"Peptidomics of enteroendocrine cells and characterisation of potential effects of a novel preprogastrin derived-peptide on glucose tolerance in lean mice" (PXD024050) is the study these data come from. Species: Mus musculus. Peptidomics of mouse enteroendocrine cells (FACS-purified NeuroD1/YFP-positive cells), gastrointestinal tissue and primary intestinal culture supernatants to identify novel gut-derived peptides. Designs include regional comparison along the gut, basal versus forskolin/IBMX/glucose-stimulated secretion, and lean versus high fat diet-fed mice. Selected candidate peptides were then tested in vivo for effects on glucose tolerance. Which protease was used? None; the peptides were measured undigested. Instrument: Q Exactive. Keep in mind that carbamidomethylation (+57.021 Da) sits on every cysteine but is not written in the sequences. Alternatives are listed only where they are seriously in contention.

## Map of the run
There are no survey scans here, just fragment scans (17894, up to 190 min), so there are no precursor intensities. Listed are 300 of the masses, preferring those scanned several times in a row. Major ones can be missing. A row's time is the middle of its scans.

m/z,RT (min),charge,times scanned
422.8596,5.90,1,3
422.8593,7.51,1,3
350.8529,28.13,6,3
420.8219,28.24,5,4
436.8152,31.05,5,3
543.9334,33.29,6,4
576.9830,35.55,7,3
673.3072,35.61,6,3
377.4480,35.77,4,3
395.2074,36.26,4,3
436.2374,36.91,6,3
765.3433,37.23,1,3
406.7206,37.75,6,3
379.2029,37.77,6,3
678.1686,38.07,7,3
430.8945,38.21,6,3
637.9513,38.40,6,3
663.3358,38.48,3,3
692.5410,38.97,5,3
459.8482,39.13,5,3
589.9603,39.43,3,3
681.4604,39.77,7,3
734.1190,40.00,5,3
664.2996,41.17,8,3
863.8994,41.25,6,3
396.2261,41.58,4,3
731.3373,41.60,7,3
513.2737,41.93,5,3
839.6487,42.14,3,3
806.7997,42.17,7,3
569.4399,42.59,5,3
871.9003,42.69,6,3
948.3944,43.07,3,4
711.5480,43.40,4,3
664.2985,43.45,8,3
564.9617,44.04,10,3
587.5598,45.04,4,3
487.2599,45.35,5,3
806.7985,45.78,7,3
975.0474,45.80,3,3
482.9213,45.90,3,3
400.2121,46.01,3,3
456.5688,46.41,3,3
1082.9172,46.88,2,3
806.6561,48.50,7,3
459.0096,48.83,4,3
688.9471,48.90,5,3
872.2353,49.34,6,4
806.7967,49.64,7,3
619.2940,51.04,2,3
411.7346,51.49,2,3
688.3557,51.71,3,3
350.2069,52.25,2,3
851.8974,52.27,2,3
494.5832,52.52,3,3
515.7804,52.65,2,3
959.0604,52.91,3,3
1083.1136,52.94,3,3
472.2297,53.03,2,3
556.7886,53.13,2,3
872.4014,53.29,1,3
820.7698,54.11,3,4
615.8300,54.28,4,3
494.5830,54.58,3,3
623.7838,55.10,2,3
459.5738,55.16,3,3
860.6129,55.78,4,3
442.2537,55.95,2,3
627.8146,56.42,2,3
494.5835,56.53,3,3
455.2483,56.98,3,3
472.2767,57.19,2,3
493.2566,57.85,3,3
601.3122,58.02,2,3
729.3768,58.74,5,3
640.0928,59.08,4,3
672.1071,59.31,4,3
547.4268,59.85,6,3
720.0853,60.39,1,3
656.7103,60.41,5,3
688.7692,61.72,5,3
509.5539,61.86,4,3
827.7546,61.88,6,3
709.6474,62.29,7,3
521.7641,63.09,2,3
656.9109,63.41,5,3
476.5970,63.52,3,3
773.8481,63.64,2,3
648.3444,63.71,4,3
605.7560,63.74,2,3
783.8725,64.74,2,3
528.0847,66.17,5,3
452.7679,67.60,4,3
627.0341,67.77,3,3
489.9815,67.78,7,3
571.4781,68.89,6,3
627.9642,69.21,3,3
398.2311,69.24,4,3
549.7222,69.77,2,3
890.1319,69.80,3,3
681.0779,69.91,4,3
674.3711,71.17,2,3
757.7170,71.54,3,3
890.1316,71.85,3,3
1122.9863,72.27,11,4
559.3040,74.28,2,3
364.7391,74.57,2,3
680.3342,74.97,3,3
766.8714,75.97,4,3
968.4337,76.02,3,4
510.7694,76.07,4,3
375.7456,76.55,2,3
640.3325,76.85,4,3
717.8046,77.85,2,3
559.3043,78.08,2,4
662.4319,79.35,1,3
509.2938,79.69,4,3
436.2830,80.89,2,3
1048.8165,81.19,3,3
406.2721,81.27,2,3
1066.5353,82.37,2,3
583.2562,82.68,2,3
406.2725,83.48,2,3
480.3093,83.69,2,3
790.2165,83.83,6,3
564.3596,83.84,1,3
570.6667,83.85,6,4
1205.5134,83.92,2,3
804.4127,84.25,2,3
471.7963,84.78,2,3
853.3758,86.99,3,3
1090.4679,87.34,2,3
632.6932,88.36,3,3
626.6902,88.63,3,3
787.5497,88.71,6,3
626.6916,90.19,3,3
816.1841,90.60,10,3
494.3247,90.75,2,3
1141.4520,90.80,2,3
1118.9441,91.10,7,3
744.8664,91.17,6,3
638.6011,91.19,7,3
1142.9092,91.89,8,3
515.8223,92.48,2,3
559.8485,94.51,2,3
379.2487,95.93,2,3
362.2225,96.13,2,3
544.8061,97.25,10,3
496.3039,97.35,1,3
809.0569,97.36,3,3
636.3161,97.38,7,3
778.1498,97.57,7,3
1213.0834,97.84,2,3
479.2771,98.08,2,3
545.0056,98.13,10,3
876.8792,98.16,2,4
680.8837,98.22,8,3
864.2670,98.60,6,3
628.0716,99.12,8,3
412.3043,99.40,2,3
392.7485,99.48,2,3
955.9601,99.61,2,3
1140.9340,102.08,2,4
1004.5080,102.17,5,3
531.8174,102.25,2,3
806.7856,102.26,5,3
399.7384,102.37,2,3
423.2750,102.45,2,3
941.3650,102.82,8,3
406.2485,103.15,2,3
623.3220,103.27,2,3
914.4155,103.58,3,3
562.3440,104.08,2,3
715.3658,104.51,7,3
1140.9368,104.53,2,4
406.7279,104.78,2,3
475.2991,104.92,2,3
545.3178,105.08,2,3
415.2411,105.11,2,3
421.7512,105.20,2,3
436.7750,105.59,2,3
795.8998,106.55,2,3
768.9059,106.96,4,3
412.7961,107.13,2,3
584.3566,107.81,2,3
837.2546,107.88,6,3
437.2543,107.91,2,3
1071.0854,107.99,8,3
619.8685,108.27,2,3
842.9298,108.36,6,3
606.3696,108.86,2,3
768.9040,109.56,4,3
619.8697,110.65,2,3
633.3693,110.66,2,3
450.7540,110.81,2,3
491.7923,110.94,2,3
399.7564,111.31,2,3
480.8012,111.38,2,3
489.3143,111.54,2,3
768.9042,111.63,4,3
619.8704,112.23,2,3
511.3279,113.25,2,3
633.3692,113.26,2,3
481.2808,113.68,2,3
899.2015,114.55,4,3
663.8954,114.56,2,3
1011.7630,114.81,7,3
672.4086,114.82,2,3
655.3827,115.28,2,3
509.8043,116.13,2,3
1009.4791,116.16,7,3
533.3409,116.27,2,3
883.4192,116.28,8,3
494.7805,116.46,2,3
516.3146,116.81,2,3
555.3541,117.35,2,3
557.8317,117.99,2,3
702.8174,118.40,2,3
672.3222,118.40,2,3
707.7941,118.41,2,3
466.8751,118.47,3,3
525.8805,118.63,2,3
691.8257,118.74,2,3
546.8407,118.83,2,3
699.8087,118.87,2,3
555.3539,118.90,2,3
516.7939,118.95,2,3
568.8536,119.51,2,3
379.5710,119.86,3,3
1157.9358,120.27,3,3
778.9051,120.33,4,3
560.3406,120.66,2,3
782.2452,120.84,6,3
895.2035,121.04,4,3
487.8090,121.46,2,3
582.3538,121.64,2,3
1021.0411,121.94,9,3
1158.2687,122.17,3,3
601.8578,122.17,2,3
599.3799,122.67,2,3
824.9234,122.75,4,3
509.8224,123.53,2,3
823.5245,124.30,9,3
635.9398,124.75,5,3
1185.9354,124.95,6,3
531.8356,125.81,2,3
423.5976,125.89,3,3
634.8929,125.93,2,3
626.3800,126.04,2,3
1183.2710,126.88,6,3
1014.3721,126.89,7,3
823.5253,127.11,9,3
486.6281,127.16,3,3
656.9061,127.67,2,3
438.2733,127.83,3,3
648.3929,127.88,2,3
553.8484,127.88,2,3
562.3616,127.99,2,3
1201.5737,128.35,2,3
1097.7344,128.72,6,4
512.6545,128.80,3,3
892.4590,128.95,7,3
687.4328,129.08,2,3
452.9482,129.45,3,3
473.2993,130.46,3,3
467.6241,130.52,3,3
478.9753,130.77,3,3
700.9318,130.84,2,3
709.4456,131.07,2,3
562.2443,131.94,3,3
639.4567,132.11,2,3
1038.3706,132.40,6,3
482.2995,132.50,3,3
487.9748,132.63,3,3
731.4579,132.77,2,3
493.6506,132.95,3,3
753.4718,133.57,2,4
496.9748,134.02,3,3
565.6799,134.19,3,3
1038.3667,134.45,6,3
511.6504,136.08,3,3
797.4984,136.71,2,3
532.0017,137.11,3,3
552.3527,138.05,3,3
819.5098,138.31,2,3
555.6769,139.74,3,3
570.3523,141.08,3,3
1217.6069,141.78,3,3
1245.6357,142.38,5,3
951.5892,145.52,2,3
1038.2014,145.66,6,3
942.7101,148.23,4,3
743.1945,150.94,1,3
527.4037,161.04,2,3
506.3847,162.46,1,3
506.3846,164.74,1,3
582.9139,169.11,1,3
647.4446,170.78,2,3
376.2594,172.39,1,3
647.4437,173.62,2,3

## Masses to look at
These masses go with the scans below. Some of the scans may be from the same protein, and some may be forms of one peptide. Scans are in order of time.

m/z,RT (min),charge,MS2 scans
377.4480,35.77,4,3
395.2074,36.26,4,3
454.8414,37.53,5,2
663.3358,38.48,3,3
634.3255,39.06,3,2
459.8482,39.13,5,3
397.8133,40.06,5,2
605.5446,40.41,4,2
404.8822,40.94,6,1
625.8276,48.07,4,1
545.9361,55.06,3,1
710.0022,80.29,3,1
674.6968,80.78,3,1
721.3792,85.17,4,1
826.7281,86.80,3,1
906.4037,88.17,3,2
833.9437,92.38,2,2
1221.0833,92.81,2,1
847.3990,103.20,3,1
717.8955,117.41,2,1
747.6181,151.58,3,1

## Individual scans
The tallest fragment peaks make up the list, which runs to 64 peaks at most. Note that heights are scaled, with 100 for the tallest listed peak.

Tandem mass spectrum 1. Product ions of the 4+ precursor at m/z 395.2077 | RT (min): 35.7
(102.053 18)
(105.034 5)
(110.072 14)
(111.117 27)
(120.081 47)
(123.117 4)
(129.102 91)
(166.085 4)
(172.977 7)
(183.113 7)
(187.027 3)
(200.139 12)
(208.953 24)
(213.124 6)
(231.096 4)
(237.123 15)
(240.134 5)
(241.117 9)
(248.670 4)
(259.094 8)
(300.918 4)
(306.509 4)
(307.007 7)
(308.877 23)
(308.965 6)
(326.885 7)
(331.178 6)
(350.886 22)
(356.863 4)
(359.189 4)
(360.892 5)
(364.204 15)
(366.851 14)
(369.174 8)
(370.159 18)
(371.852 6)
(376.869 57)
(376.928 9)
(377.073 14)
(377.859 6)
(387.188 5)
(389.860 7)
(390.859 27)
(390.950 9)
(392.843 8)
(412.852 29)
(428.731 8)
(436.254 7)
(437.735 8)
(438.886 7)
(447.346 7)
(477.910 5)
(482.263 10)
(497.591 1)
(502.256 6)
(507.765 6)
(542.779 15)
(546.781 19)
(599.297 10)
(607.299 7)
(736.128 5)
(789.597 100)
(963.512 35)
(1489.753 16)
Ranked matches:
* KEEVEFRSHAKFA | 99%
Peak labels: imm(F) at 120.081, y8 at 963.512, y9^2 at 546.781, imm(E) at 102.053, b3-NH3 at 370.159, y2 at 237.123, imm(H) at 110.072, y8^2 at 482.263, parent-NH3^4 at 390.950, b2-NH3 at 241.117, b3-H2O at 369.174, y4 at 436.254, b10^2 at 607.299, y3^2 at 183.113, b3 at 387.188, b2-H2O at 240.134, a3 at 359.189

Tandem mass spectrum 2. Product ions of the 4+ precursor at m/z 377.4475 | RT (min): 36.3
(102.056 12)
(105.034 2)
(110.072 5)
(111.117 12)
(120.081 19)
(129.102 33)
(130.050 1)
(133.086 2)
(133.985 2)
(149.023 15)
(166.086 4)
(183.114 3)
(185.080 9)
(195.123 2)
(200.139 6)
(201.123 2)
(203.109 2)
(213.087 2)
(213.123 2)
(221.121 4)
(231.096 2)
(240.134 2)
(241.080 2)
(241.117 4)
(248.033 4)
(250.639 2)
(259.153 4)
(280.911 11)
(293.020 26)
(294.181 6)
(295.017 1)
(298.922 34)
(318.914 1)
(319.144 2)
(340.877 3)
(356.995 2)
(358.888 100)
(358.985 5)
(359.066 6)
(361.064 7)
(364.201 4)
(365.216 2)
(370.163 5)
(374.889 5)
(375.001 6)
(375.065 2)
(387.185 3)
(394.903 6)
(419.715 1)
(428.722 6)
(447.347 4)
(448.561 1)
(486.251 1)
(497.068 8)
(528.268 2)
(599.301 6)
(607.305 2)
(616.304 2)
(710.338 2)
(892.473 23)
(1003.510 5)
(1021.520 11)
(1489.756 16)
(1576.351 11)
Compared with scan 1, the neutral mass is about 71.04 Da lighter. Shared peaks include scan 1's b3 and b10^2. Shifted by that mass: that scan's y2 to 166.086 (y1 here), y4 to 365.216 (y3 here), y8 to 892.473 (y7 here).
Ranked matches:
* KEEVEFRSHAKF | 99%
Peak labels: y7 at 892.473, imm(F) at 120.081, imm(E) at 102.056, y8 at 1021.520, y2 at 294.181, y8-H2O at 1003.510, b3-NH3 at 370.163, imm(H) at 110.072, y6-H2O^2 at 364.201, y1 at 166.086, b2-NH3 at 241.117, y3^2 at 183.114, b3 at 387.185, y3 at 365.216, b2-H2O at 240.134, y10-H2O^2 at 616.304, b10^2 at 607.305, int FRSH at 528.268, b4 at 486.251

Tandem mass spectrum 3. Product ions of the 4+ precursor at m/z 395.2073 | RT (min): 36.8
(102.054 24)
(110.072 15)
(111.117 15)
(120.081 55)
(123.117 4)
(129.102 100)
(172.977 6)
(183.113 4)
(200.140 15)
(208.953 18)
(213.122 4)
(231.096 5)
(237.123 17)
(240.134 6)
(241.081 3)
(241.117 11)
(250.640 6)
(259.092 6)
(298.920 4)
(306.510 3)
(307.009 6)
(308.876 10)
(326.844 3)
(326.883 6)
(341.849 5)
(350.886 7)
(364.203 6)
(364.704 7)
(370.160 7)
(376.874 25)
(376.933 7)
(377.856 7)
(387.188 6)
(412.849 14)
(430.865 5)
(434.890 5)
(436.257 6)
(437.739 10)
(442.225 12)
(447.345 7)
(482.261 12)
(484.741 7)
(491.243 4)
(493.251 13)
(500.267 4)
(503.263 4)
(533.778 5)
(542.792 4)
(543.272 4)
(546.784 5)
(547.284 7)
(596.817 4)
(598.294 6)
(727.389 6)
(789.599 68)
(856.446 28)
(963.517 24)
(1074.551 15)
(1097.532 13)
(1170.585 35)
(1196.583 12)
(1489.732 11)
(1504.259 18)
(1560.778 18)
Same precursor as scan 1. The peaks in common include scan 1's b3, y2, y3^2, y4, y8, y8^2 and y9^2.
Ranked matches:
* KEEVEFRSHAKFA | 99%
Peak labels: imm(F) at 120.081, imm(E) at 102.054, y8 at 963.517, y2 at 237.123, imm(H) at 110.072, y9-H2O at 1074.551, b10-NH3 at 1196.583, y8^2 at 482.261, b2-NH3 at 241.117, b3-NH3 at 370.160, b3 at 387.188, b10-H2O^2 at 598.294, y4 at 436.257, b2-H2O at 240.134, y9^2 at 546.784, y3^2 at 183.113

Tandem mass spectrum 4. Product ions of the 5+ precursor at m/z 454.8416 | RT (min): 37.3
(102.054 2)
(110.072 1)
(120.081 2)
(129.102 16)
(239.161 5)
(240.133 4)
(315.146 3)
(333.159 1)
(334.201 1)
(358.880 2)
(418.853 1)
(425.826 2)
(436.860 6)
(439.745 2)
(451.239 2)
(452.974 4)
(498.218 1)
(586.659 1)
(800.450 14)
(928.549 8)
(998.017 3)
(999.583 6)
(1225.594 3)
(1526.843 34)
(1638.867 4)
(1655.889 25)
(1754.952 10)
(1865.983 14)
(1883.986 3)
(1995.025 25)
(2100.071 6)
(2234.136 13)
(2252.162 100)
Ranked matches:
* EKEEVEFRSHAKFAGPRPR | 90%
Peak labels: y13 at 1526.843, y17-H2O at 1995.025, y14 at 1655.889, y7 at 800.450, y16-H2O at 1865.983, y15 at 1754.952, y8 at 928.549, y9 at 999.583, y14-NH3 at 1638.867, b2-H2O at 240.133, y16 at 1883.986, y17-H2O^2 at 998.017, a1 at 102.054, imm(F) at 120.081, parent-H2O^5 at 451.239, imm(H) at 110.072, b4-H2O at 498.218

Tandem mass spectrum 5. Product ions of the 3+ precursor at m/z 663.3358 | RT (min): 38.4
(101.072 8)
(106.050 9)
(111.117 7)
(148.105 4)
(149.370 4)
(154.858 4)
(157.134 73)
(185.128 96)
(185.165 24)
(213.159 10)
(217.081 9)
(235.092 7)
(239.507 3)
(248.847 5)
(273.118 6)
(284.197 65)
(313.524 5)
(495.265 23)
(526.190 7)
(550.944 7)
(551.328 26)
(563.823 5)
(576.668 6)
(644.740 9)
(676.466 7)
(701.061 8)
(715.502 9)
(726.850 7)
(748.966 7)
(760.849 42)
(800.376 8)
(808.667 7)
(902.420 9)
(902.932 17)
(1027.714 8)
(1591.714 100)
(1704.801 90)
Ranked matches:
* ALVLAGQSQGKEDKEAQES | 90%
Peak labels: y15 at 1591.714, b2 at 185.128, y16 at 1704.801, a2 at 157.134, b3 at 284.197, y14^2 at 760.849, int LV-CO at 185.165, int LV at 213.159, y2-H2O at 217.081, y1 at 106.050, imm(Q) at 101.072, y2 at 235.092, int GQS at 273.118

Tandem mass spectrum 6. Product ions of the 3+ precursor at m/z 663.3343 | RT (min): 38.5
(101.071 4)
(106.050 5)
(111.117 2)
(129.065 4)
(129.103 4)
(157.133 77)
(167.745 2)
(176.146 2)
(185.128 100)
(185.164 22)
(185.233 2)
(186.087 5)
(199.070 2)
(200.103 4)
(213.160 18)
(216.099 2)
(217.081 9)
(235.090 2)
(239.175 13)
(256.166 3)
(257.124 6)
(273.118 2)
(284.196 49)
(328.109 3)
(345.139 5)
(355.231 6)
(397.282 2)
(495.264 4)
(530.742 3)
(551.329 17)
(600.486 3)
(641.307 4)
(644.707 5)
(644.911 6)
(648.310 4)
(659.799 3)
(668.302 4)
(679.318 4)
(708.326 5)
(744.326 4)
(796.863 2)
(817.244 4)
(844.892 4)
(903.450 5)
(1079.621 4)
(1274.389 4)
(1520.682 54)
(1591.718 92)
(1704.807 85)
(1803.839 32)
The same precursor as scan 5 and at about the same time. The peaks in common include scan 5's b2, b3, y1, y2, y15 and y16.
Ranked matches:
* ALVLAGQSQGKEDKEAQES | 90%
Peak labels: b2 at 185.128, y15 at 1591.718, y16 at 1704.807, a2 at 157.133, y14 at 1520.682, b3 at 284.196, y17 at 1803.839, int LV-CO at 185.164, int LV at 213.160, y2-H2O at 217.081, int AGQ at 257.124, y3-H2O at 345.139, int GQ at 186.087, y1 at 106.050, imm(Q) at 101.071, int AQ at 200.103, int AG at 129.065, y12^2 at 668.302, y12-NH3^2 at 659.799, b4 at 397.282, int GQS at 273.118, y2 at 235.090, int QS at 216.099

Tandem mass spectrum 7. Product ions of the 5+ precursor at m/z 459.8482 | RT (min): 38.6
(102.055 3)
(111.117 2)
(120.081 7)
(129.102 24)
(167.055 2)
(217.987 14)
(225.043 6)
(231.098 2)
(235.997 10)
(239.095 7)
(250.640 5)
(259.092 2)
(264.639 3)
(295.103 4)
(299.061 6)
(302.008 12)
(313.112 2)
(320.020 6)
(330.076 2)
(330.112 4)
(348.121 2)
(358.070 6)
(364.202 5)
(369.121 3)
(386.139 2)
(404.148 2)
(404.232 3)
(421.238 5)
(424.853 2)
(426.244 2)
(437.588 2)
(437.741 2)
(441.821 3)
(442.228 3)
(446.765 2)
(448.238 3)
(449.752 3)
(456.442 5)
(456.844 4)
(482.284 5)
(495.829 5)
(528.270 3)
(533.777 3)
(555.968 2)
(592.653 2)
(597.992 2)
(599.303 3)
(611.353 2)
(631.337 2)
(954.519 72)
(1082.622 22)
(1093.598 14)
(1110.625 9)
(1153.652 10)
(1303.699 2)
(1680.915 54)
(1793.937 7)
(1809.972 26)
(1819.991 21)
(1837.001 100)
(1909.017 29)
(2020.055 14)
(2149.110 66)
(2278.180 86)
Relative to scan 1, the neutral mass is about 717.40 Da heavier. Moved by the same mass: scan 1's y2 to 954.519 (y9 here), y4 to 1153.652 (y11 here), y8 to 1680.915 (y15 here).
Ranked matches:
* KEEVEFRSHAKFAGPRPRGP | 90%
Peak labels: y9 at 954.519, y19-H2O at 2149.110, y15 at 1680.915, y17 at 1909.017, y16 at 1809.972, y10 at 1082.622, y18-H2O at 2020.055, y11 at 1153.652, imm(F) at 120.081, parent-NH3^5 at 456.442, int FRSH at 528.270, y8^2 at 404.232, imm(E) at 102.055, int EE at 259.092, y4 at 426.244, int EE-CO at 231.098

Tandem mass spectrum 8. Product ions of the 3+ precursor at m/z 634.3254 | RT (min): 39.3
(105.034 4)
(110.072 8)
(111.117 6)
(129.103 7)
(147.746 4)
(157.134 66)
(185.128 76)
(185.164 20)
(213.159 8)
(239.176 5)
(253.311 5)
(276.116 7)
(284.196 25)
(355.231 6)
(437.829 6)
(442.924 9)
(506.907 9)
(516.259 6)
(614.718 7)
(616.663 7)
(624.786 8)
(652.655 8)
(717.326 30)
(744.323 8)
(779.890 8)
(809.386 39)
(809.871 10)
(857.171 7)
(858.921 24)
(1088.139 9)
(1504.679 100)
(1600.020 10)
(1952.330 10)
Relative to scan 6, the neutral mass is about 87.03 Da lighter. The peaks in common include scan 6's b2 and b3. Moved by the same mass, divided by the ion's charge: that scan's y12^2 to 624.786 (y11^2 here), y15 to 1504.679 (y14 here).
Ranked matches:
* ALVLAGQSQGKEDKEAQE | 90%
Peak labels: y14 at 1504.679, b2 at 185.128, a2 at 157.134, y15^2 at 809.386, y13^2 at 717.326, b3 at 284.196, y16^2 at 858.921, int LV-CO at 185.164, int LV at 213.159, y11^2 at 624.786, y2 at 276.116

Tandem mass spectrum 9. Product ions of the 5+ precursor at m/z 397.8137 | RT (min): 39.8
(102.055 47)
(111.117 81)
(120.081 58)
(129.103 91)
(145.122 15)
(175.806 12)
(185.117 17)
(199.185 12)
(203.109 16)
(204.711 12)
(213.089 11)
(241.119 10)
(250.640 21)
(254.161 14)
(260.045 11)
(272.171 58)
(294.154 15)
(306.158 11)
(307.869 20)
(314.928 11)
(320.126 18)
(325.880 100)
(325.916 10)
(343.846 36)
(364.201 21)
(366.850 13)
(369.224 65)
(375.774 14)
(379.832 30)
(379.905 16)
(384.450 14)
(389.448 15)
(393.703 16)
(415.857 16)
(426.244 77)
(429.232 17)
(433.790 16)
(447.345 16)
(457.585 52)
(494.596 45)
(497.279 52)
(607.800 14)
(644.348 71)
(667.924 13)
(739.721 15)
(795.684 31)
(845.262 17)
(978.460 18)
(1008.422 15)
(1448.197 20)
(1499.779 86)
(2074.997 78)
Ranked matches:
* KEEVEFRSHAKFAGPRP | 90%
Peak labels: y13 at 1499.779, y4 at 426.244, y6 at 644.348, y3 at 369.224, imm(F) at 120.081, y2 at 272.171, y5 at 497.279, y12^3 at 457.585, imm(E) at 102.055, y3^2 at 185.117, y2-H2O at 254.161, b2-NH3 at 241.119

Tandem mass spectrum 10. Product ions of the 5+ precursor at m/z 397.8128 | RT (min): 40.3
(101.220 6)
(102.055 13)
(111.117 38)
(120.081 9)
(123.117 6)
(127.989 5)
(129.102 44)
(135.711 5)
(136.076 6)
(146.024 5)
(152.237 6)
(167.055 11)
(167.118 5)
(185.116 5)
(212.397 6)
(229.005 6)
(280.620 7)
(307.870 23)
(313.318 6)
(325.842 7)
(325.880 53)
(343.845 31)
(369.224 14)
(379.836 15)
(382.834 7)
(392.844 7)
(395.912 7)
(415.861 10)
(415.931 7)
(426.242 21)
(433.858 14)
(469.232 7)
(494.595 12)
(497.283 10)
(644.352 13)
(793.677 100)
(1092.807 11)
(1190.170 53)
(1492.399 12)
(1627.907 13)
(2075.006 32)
The same precursor as scan 9. Shared peaks include scan 9's y3, y3^2, y4, y5 and y6.
Ranked matches:
* KEEVEFRSHAKFAGPRP | 90%
Peak labels: y4 at 426.242, y3 at 369.224, imm(E) at 102.055, y6 at 644.352, y5 at 497.283, imm(F) at 120.081, b4-NH3 at 469.232, y3^2 at 185.116

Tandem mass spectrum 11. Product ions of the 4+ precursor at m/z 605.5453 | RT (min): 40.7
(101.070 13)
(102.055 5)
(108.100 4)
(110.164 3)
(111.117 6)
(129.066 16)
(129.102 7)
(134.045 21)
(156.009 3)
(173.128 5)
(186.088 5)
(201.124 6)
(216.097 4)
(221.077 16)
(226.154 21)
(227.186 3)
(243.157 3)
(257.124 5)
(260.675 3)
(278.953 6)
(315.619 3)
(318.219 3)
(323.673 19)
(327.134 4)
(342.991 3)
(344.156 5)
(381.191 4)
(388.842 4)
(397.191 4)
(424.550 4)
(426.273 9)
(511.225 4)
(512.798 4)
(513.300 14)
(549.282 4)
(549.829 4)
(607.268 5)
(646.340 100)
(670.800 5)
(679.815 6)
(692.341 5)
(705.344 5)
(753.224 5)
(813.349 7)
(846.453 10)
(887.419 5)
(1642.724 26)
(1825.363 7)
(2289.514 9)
Ranked matches:
* AGQSQGKEDKEAQESSLPKSLSD | 90%
Peak labels: y6 at 646.340, b16-H2O at 1642.724, y1 at 134.045, int PK at 226.154, y6^2 at 323.673, y2 at 221.077, b2 at 129.066, int PKSLS at 513.300, a2 at 101.070, y8 at 846.453, int SLPK at 426.273, int SL at 201.124, b3 at 257.124, b17^2 at 887.419, b4 at 344.156, imm(E) at 102.055, int GQ at 186.088, b13-NH3^2 at 670.800, int SL-CO at 173.128, y5 at 549.282, b6-H2O at 511.225, int QS at 216.097

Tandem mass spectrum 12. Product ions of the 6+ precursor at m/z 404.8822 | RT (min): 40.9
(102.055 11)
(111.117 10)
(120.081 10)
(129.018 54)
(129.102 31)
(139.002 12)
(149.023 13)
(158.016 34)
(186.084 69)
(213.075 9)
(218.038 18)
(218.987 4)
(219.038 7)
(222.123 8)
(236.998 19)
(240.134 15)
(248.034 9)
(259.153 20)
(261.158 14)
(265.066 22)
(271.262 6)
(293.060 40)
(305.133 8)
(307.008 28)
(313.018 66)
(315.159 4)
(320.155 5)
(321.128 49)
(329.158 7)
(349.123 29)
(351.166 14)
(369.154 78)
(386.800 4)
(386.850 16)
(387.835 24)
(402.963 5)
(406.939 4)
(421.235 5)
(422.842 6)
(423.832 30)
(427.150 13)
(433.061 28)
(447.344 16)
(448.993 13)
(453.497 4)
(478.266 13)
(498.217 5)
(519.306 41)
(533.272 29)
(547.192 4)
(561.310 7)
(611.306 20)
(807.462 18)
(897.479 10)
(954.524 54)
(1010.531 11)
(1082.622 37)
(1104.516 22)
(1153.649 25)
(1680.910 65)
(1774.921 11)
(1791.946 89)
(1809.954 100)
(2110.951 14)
Against scan 7, the neutral mass is about 129.04 Da heavier. Recurring here: scan 7's y9, y10, y11, y15 and y16.
Ranked matches:
* EKEEVEFRSHAKFAGPRPRGP | 90%
Peak labels: y16 at 1809.954, y16-H2O at 1791.946, y15 at 1680.910, y9 at 954.524, y10 at 1082.622, y11 at 1153.649, y8 at 807.462, b2-H2O at 240.134, y18-H2O^2 at 1010.531, a1 at 102.055, imm(F) at 120.081, b4-H2O at 498.217

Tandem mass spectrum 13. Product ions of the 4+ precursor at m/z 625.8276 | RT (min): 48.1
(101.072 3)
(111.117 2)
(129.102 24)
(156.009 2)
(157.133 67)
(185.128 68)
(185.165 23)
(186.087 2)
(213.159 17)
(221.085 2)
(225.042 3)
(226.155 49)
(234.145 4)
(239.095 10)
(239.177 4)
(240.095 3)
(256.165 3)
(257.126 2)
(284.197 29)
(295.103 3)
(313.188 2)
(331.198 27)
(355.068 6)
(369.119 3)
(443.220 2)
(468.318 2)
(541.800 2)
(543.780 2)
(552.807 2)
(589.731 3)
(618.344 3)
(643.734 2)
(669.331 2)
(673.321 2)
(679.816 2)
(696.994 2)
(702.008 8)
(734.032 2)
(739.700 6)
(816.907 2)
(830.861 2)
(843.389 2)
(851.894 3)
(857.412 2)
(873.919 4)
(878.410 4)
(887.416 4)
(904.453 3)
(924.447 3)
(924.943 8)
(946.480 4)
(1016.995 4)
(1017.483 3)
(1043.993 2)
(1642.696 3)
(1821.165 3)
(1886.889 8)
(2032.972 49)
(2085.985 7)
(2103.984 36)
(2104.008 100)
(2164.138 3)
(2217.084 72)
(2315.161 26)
Compared with scan 5, this peptide measures about 512.30 Da heavier. Shared peaks include scan 5's b2 and b3. Moved by the same mass, divided by the ion's charge: that scan's y1 to 618.344 (y6 here), y14^2 to 1016.995 (y19^2 here), y15 to 2104.008 (y20 here), y16 to 2217.084 (y21 here).
Ranked matches:
* ALVLAGQSQGKEDKEAQESSLPKS | 90%
Peak labels: y20 at 2104.008, y21 at 2217.084, b2 at 185.128, a2 at 157.133, int PK at 226.155, y19 at 2032.972, b3 at 284.197, y3 at 331.198, int LV-CO at 185.165, int LV at 213.159, y20^3 at 702.008, y20-H2O at 2085.985, y21^3 at 739.700, y19^2 at 1016.995, y9 at 946.480, y2 at 234.145, y6 at 618.344, imm(Q) at 101.072, y17^2 at 924.447, int GQ at 186.087, y20-NH3^2 at 1043.993, b5 at 468.318, y15^2 at 816.907, y3-H2O at 313.188, int AGQ at 257.126

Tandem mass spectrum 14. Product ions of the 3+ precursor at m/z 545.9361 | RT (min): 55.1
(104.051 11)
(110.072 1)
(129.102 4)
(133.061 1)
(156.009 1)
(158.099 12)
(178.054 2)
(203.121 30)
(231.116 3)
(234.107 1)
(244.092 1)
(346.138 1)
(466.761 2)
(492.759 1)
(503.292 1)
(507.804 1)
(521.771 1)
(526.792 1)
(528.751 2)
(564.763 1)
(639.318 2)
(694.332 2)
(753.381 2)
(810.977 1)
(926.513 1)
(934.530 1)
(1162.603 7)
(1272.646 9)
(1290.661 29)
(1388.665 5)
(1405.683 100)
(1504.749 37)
Ranked matches:
* MVDQTELCRLRSQ | 99%
Peak labels: y11 at 1405.683, y12 at 1504.749, a2 at 203.121, y10 at 1290.661, imm(M) at 104.051, y10-H2O at 1272.646, y9 at 1162.603, y11-NH3 at 1388.665, b2 at 231.116, y7^2 at 466.761, y11-H2O^2 at 694.332, y2 at 234.107, int DQ at 244.092, y4 at 503.292, b3 at 346.138

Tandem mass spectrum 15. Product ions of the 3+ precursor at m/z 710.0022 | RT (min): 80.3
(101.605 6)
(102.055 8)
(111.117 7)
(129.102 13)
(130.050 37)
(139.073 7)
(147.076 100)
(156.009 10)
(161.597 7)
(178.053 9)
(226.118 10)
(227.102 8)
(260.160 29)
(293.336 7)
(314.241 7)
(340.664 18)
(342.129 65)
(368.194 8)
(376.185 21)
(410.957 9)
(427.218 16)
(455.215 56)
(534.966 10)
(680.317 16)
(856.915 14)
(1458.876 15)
Ranked matches:
* PEDLPQAAEQDEM[+15.9949]RLELQ | 90%
Peak labels: y1 at 147.076, b3 at 342.129, b4 at 455.215, y1-NH3 at 130.050, y2 at 260.160, a4 at 427.218, b6 at 680.317, int PQ at 226.118, b2 at 227.102, imm(E) at 102.055, int PQAA at 368.194

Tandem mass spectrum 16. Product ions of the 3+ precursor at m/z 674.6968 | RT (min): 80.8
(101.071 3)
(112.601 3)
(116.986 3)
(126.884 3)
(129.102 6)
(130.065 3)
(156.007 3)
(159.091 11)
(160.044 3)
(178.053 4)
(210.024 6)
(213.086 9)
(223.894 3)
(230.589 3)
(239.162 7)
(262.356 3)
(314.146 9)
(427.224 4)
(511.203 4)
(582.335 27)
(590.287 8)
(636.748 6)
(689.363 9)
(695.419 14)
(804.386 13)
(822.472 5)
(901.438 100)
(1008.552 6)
Ranked matches:
* ANQIPKVAWIPDVESRQA | 90%
Peak labels: y8 at 901.438, int PKVAW at 582.335, int PKVAWI at 695.419, y7 at 804.386, imm(W) at 159.091, int PD at 213.086, b3 at 314.146, y6 at 689.363, y5 at 590.287, b9 at 1008.552, b8 at 822.472, b4 at 427.224, imm(Q) at 101.071

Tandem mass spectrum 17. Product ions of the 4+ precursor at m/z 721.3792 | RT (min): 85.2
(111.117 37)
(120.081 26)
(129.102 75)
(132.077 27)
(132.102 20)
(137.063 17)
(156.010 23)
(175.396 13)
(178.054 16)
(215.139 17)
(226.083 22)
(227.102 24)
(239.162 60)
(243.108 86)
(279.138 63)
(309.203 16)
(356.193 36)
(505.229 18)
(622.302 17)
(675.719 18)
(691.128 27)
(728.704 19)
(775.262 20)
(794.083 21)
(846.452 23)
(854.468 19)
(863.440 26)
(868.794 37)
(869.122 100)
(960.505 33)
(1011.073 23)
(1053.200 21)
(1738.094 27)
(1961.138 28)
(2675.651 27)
Ranked matches:
* NQLLQKEPDLRLENVQKFPSPEM[+15.9949]I | 90%
Peak labels: b22^3 iso1 at 869.122, b2 at 243.108, y2 at 279.138, b22^3 at 868.794, b3 at 356.193, imm(F) at 120.081, b14^2 at 846.452, b2-NH3 at 226.083, y1 at 132.102, b7 at 854.468, y4 at 505.229, y2-CH4SO at 215.139

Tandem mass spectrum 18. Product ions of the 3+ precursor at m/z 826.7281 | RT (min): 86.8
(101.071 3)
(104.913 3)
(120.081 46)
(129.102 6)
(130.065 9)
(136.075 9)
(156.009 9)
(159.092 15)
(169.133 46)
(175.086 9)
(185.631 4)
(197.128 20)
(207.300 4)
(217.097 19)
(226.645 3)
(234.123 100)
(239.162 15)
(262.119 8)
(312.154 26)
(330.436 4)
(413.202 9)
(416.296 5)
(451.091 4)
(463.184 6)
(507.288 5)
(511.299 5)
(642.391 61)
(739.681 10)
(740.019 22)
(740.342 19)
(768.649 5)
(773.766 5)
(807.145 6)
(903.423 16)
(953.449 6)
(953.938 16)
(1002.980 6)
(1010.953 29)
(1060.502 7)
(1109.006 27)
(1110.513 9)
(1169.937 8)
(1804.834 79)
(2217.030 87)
Ranked matches:
* NFPVDTPDDYETQQWPERKL | 90%
Peak labels: a2 at 234.123, y18 at 2217.030, y14 at 1804.834, y5 at 642.391, imm(F) at 120.081, int PV-CO at 169.133, y16^2 at 1010.953, y18^2 at 1109.006, int PVD at 312.154, y18^3 iso1 at 740.019, int PV at 197.128, imm(W) at 159.092, y18^3 at 739.681, int PVDT at 413.202, imm(Y) at 136.075, b2 at 262.119, y17^2 at 1060.502, y15^2 at 953.449, int PERK at 511.299, y3 at 416.296, imm(Q) at 101.071

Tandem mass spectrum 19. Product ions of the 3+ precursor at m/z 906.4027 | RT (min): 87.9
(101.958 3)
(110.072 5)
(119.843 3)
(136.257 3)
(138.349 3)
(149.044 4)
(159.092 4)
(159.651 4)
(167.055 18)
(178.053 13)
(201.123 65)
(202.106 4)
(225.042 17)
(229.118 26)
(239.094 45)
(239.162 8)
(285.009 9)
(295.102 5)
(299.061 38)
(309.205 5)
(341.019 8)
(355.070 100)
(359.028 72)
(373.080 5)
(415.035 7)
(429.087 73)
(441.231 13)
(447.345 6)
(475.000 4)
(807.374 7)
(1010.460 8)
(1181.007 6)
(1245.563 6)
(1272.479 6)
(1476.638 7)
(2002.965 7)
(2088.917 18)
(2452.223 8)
Ranked matches:
* DLEGDVSTTWHSNDDDVYRAPPID | 60%
Peak labels: a2 at 201.123, b2 at 229.118, y18 at 2088.917, y4 at 441.231, y13 at 1476.638, imm(H) at 110.072, imm(W) at 159.092

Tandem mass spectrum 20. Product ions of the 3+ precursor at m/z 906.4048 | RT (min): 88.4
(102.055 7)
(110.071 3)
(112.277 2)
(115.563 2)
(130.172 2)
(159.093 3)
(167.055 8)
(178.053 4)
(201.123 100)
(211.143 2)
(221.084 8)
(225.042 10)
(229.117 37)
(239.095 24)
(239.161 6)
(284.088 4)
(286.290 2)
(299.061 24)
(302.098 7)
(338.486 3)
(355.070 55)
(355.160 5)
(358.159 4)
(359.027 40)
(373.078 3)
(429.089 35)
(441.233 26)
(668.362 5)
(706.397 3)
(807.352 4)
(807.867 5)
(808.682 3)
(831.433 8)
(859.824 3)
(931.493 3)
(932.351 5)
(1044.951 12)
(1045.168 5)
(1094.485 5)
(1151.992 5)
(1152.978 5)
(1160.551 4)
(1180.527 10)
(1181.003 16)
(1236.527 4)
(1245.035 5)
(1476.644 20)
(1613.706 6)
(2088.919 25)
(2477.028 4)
Ranked matches:
* DLEGDVSTTWHSNDDDVYRAPPID | 90%
Peak labels: a2 at 201.123, b2 at 229.117, y4 at 441.233, y18 at 2088.919, y13 at 1476.644, y18^2 at 1044.951, y21^2 at 1180.527, y7 at 831.433, imm(E) at 102.055, int EGD at 302.098, y14 at 1613.706, y22^2 at 1245.035, y6 at 668.362, y20^2 at 1151.992, y19^2 at 1094.485, y14^2 at 807.352, y22-NH3^2 at 1236.527, b3 at 358.159, y10 at 1160.551, int EGD-H2O at 284.088, imm(H) at 110.071, imm(W) at 159.093, int PI at 211.143

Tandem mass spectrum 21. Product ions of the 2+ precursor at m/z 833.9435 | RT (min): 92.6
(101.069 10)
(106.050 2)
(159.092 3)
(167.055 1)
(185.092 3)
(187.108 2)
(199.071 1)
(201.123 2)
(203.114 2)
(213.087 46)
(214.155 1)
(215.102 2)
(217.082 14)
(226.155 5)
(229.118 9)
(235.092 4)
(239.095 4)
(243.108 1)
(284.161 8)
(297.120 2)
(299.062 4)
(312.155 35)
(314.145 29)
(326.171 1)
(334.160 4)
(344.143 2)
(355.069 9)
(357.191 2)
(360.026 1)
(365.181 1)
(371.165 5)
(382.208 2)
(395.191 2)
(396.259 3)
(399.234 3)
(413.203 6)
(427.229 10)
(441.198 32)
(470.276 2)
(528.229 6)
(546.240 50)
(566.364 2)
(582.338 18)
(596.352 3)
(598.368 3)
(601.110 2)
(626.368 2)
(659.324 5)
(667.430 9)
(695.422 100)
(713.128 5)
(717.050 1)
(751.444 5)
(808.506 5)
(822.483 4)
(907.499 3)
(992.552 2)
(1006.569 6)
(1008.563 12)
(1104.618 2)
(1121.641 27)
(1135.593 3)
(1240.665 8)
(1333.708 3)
Against scan 16, the neutral mass is about 355.20 Da lighter. Recurring here: that scan's b3, b4, b8 and b9. Shifted by that mass: that scan's y5 to 235.092 (y2 here), y6 to 334.160 (y3 here), y8 to 546.240 (y5 here).
Ranked matches:
* ANQIPKVAWIPDVES | 99%
Peak labels: int PKVAWI at 695.422, y5 at 546.240, int PDV at 312.155, int PDVE at 441.198, b3 at 314.145, b10 at 1121.641, int PKVAW at 582.338, y2-H2O at 217.082, b9 at 1008.563, b4 at 427.229, y11 at 1240.665, y5-H2O at 528.229, b7 at 751.444, y6 at 659.324, b8 at 822.483, y3 at 334.160, y2 at 235.092, a4 at 399.234, imm(W) at 159.092, int PKVA at 396.259, b3-NH3 at 297.120, int DVE at 344.143, y1 at 106.050, int VAW at 357.191, int VAWI at 470.276, b10-NH3 at 1104.618, int IPD at 326.171

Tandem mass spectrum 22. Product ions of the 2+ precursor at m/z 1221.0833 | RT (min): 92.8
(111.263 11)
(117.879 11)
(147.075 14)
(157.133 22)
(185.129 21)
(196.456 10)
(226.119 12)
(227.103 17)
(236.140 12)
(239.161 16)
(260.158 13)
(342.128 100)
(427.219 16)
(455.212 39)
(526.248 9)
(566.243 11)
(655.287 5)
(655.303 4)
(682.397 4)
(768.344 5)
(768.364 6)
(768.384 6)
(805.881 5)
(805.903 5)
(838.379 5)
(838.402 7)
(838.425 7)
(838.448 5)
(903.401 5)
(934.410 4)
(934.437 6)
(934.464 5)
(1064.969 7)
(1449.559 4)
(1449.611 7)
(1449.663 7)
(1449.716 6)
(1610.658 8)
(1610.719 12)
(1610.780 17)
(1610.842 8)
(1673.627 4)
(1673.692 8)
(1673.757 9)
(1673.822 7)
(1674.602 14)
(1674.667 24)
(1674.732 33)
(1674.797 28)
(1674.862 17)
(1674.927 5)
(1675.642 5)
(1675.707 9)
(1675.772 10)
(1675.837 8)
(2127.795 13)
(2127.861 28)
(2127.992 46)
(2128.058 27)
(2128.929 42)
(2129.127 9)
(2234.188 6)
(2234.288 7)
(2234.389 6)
Relative to scan 15, this peptide measures about 313.17 Da heavier. The peaks in common include that scan's y1 and y2. Moved by the same mass: scan 15's b3 to 655.287 (b6 here), b4 to 768.384 (b7 here).
Ranked matches:
* ALEPEDLPQAAEQDEM[+15.9949]RLELQ | 90%
Peak labels: y18 at 2127.992, a2 at 157.133, b2 at 185.129, y1 at 147.075, y2 at 260.158, y14 at 1673.757, b7 at 768.384, y7 at 934.464, b6 at 655.287

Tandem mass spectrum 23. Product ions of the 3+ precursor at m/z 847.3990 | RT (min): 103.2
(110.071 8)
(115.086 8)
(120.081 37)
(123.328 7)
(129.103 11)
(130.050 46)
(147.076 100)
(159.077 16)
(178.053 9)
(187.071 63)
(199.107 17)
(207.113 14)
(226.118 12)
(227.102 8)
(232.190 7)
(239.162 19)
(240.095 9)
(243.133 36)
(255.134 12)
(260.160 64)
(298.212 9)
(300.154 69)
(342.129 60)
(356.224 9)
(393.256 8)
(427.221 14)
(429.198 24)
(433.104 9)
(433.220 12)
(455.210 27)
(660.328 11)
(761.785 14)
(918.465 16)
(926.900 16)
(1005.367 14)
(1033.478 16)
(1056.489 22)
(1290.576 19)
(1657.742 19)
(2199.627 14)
Relative to scan 22, this peptide measures about 99.02 Da heavier. Recurring here: that scan's y1 and y2. Shifted by that mass: scan 22's y7 to 1033.478 (y8 here).
Ranked matches:
* DALEPEDLPQAAEQDEMRLELQ | 90%
Peak labels: y1 at 147.076, b3 at 300.154, y2 at 260.160, b2 at 187.071, int PED at 342.129, y1-NH3 at 130.050, y2-NH3 at 243.133, int PEDL at 455.210, b4 at 429.198, y18^2 at 1056.489, y10 at 1290.576, int EP-CO at 199.107, y8 at 1033.478, y7 at 918.465, a2 at 159.077, int PQ at 226.118, int EP at 227.102

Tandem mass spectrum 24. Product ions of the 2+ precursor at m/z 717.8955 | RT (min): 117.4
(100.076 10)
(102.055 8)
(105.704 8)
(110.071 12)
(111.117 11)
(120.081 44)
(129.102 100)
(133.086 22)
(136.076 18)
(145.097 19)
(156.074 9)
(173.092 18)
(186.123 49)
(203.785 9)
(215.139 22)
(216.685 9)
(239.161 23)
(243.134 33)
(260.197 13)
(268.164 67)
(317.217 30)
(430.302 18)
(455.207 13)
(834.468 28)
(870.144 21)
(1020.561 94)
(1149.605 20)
Ranked matches:
* ATLESVFQELGKL | 99%
Peak labels: y9 at 1020.561, b3-H2O at 268.164, int GK at 186.123, imm(F) at 120.081, int LE at 243.134, y3 at 317.217, y7 at 834.468, int TL at 215.139, y10 at 1149.605, a2 at 145.097, b2 at 173.092, y4 at 430.302, y2 at 260.197, imm(E) at 102.055

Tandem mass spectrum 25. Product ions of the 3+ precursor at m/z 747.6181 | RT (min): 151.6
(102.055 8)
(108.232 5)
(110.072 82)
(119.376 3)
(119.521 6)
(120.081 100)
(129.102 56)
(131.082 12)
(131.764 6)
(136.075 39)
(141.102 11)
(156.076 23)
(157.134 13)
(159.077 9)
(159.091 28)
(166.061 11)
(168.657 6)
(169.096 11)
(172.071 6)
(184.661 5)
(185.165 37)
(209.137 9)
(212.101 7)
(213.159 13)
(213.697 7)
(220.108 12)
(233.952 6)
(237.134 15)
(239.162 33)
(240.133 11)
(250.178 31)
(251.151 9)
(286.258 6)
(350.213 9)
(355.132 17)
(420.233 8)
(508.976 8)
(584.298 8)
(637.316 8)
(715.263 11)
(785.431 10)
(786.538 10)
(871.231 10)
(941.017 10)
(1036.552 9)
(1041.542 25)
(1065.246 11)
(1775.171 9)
Ranked matches: no peptide assigned

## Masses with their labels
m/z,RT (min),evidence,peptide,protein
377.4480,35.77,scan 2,KEEVEFRSHAKF,Gip
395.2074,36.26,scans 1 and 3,KEEVEFRSHAKFA,Gip
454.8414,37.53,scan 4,EKEEVEFRSHAKFAGPRPR,Gip
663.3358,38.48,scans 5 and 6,ALVLAGQSQGKEDKEAQES,Gip
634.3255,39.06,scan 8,ALVLAGQSQGKEDKEAQE,Gip
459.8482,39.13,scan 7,KEEVEFRSHAKFAGPRPRGP,Gip
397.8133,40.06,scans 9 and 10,KEEVEFRSHAKFAGPRP,Gip
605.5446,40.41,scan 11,AGQSQGKEDKEAQESSLPKSLSD,Gip
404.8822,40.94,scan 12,EKEEVEFRSHAKFAGPRPRGP,Gip
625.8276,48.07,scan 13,ALVLAGQSQGKEDKEAQESSLPKS,Gip
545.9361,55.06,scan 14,MVDQTELCRLRSQ,Gip
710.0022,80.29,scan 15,PEDLPQAAEQDEM[+15.9949]RLELQ,Sst
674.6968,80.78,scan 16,ANQIPKVAWIPDVESRQA,Scg2
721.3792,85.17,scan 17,NQLLQKEPDLRLENVQKFPSPEM[+15.9949]I,Scg2
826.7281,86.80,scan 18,NFPVDTPDDYETQQWPERKL,Scg2
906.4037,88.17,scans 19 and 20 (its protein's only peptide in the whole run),DLEGDVSTTWHSNDDDVYRAPPID,Eif4b (rests on one peptide)
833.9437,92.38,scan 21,ANQIPKVAWIPDVES,Scg2
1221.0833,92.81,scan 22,ALEPEDLPQAAEQDEM[+15.9949]RLELQ,Sst
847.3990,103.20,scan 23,DALEPEDLPQAAEQDEMRLELQ,Sst
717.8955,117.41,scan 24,ATLESVFQELGKL,Scg2
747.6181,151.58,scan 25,unknown,-

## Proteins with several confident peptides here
- Scans 1, 2, 3, 4, 5, 6, 7, 8, 9, 10, 11, 12, 13 and 14: 11 peptides of Gastric inhibitory polypeptide (Gip, P48756). These scans cover residues 22-42, 90-116 and 132-144 of its 144 residues.
- Scans 15, 22 and 23: 3 peptides of Somatostatin (Sst, P60041). These scans cover residues 66-87 of its 116 residues.
- Scans 16, 17, 18, 21 and 24: 5 peptides of Secretogranin-2 (Scg2, Q03517). These scans cover residues 33-56, 144-163, 198-210 and 477-494 of its 617 residues.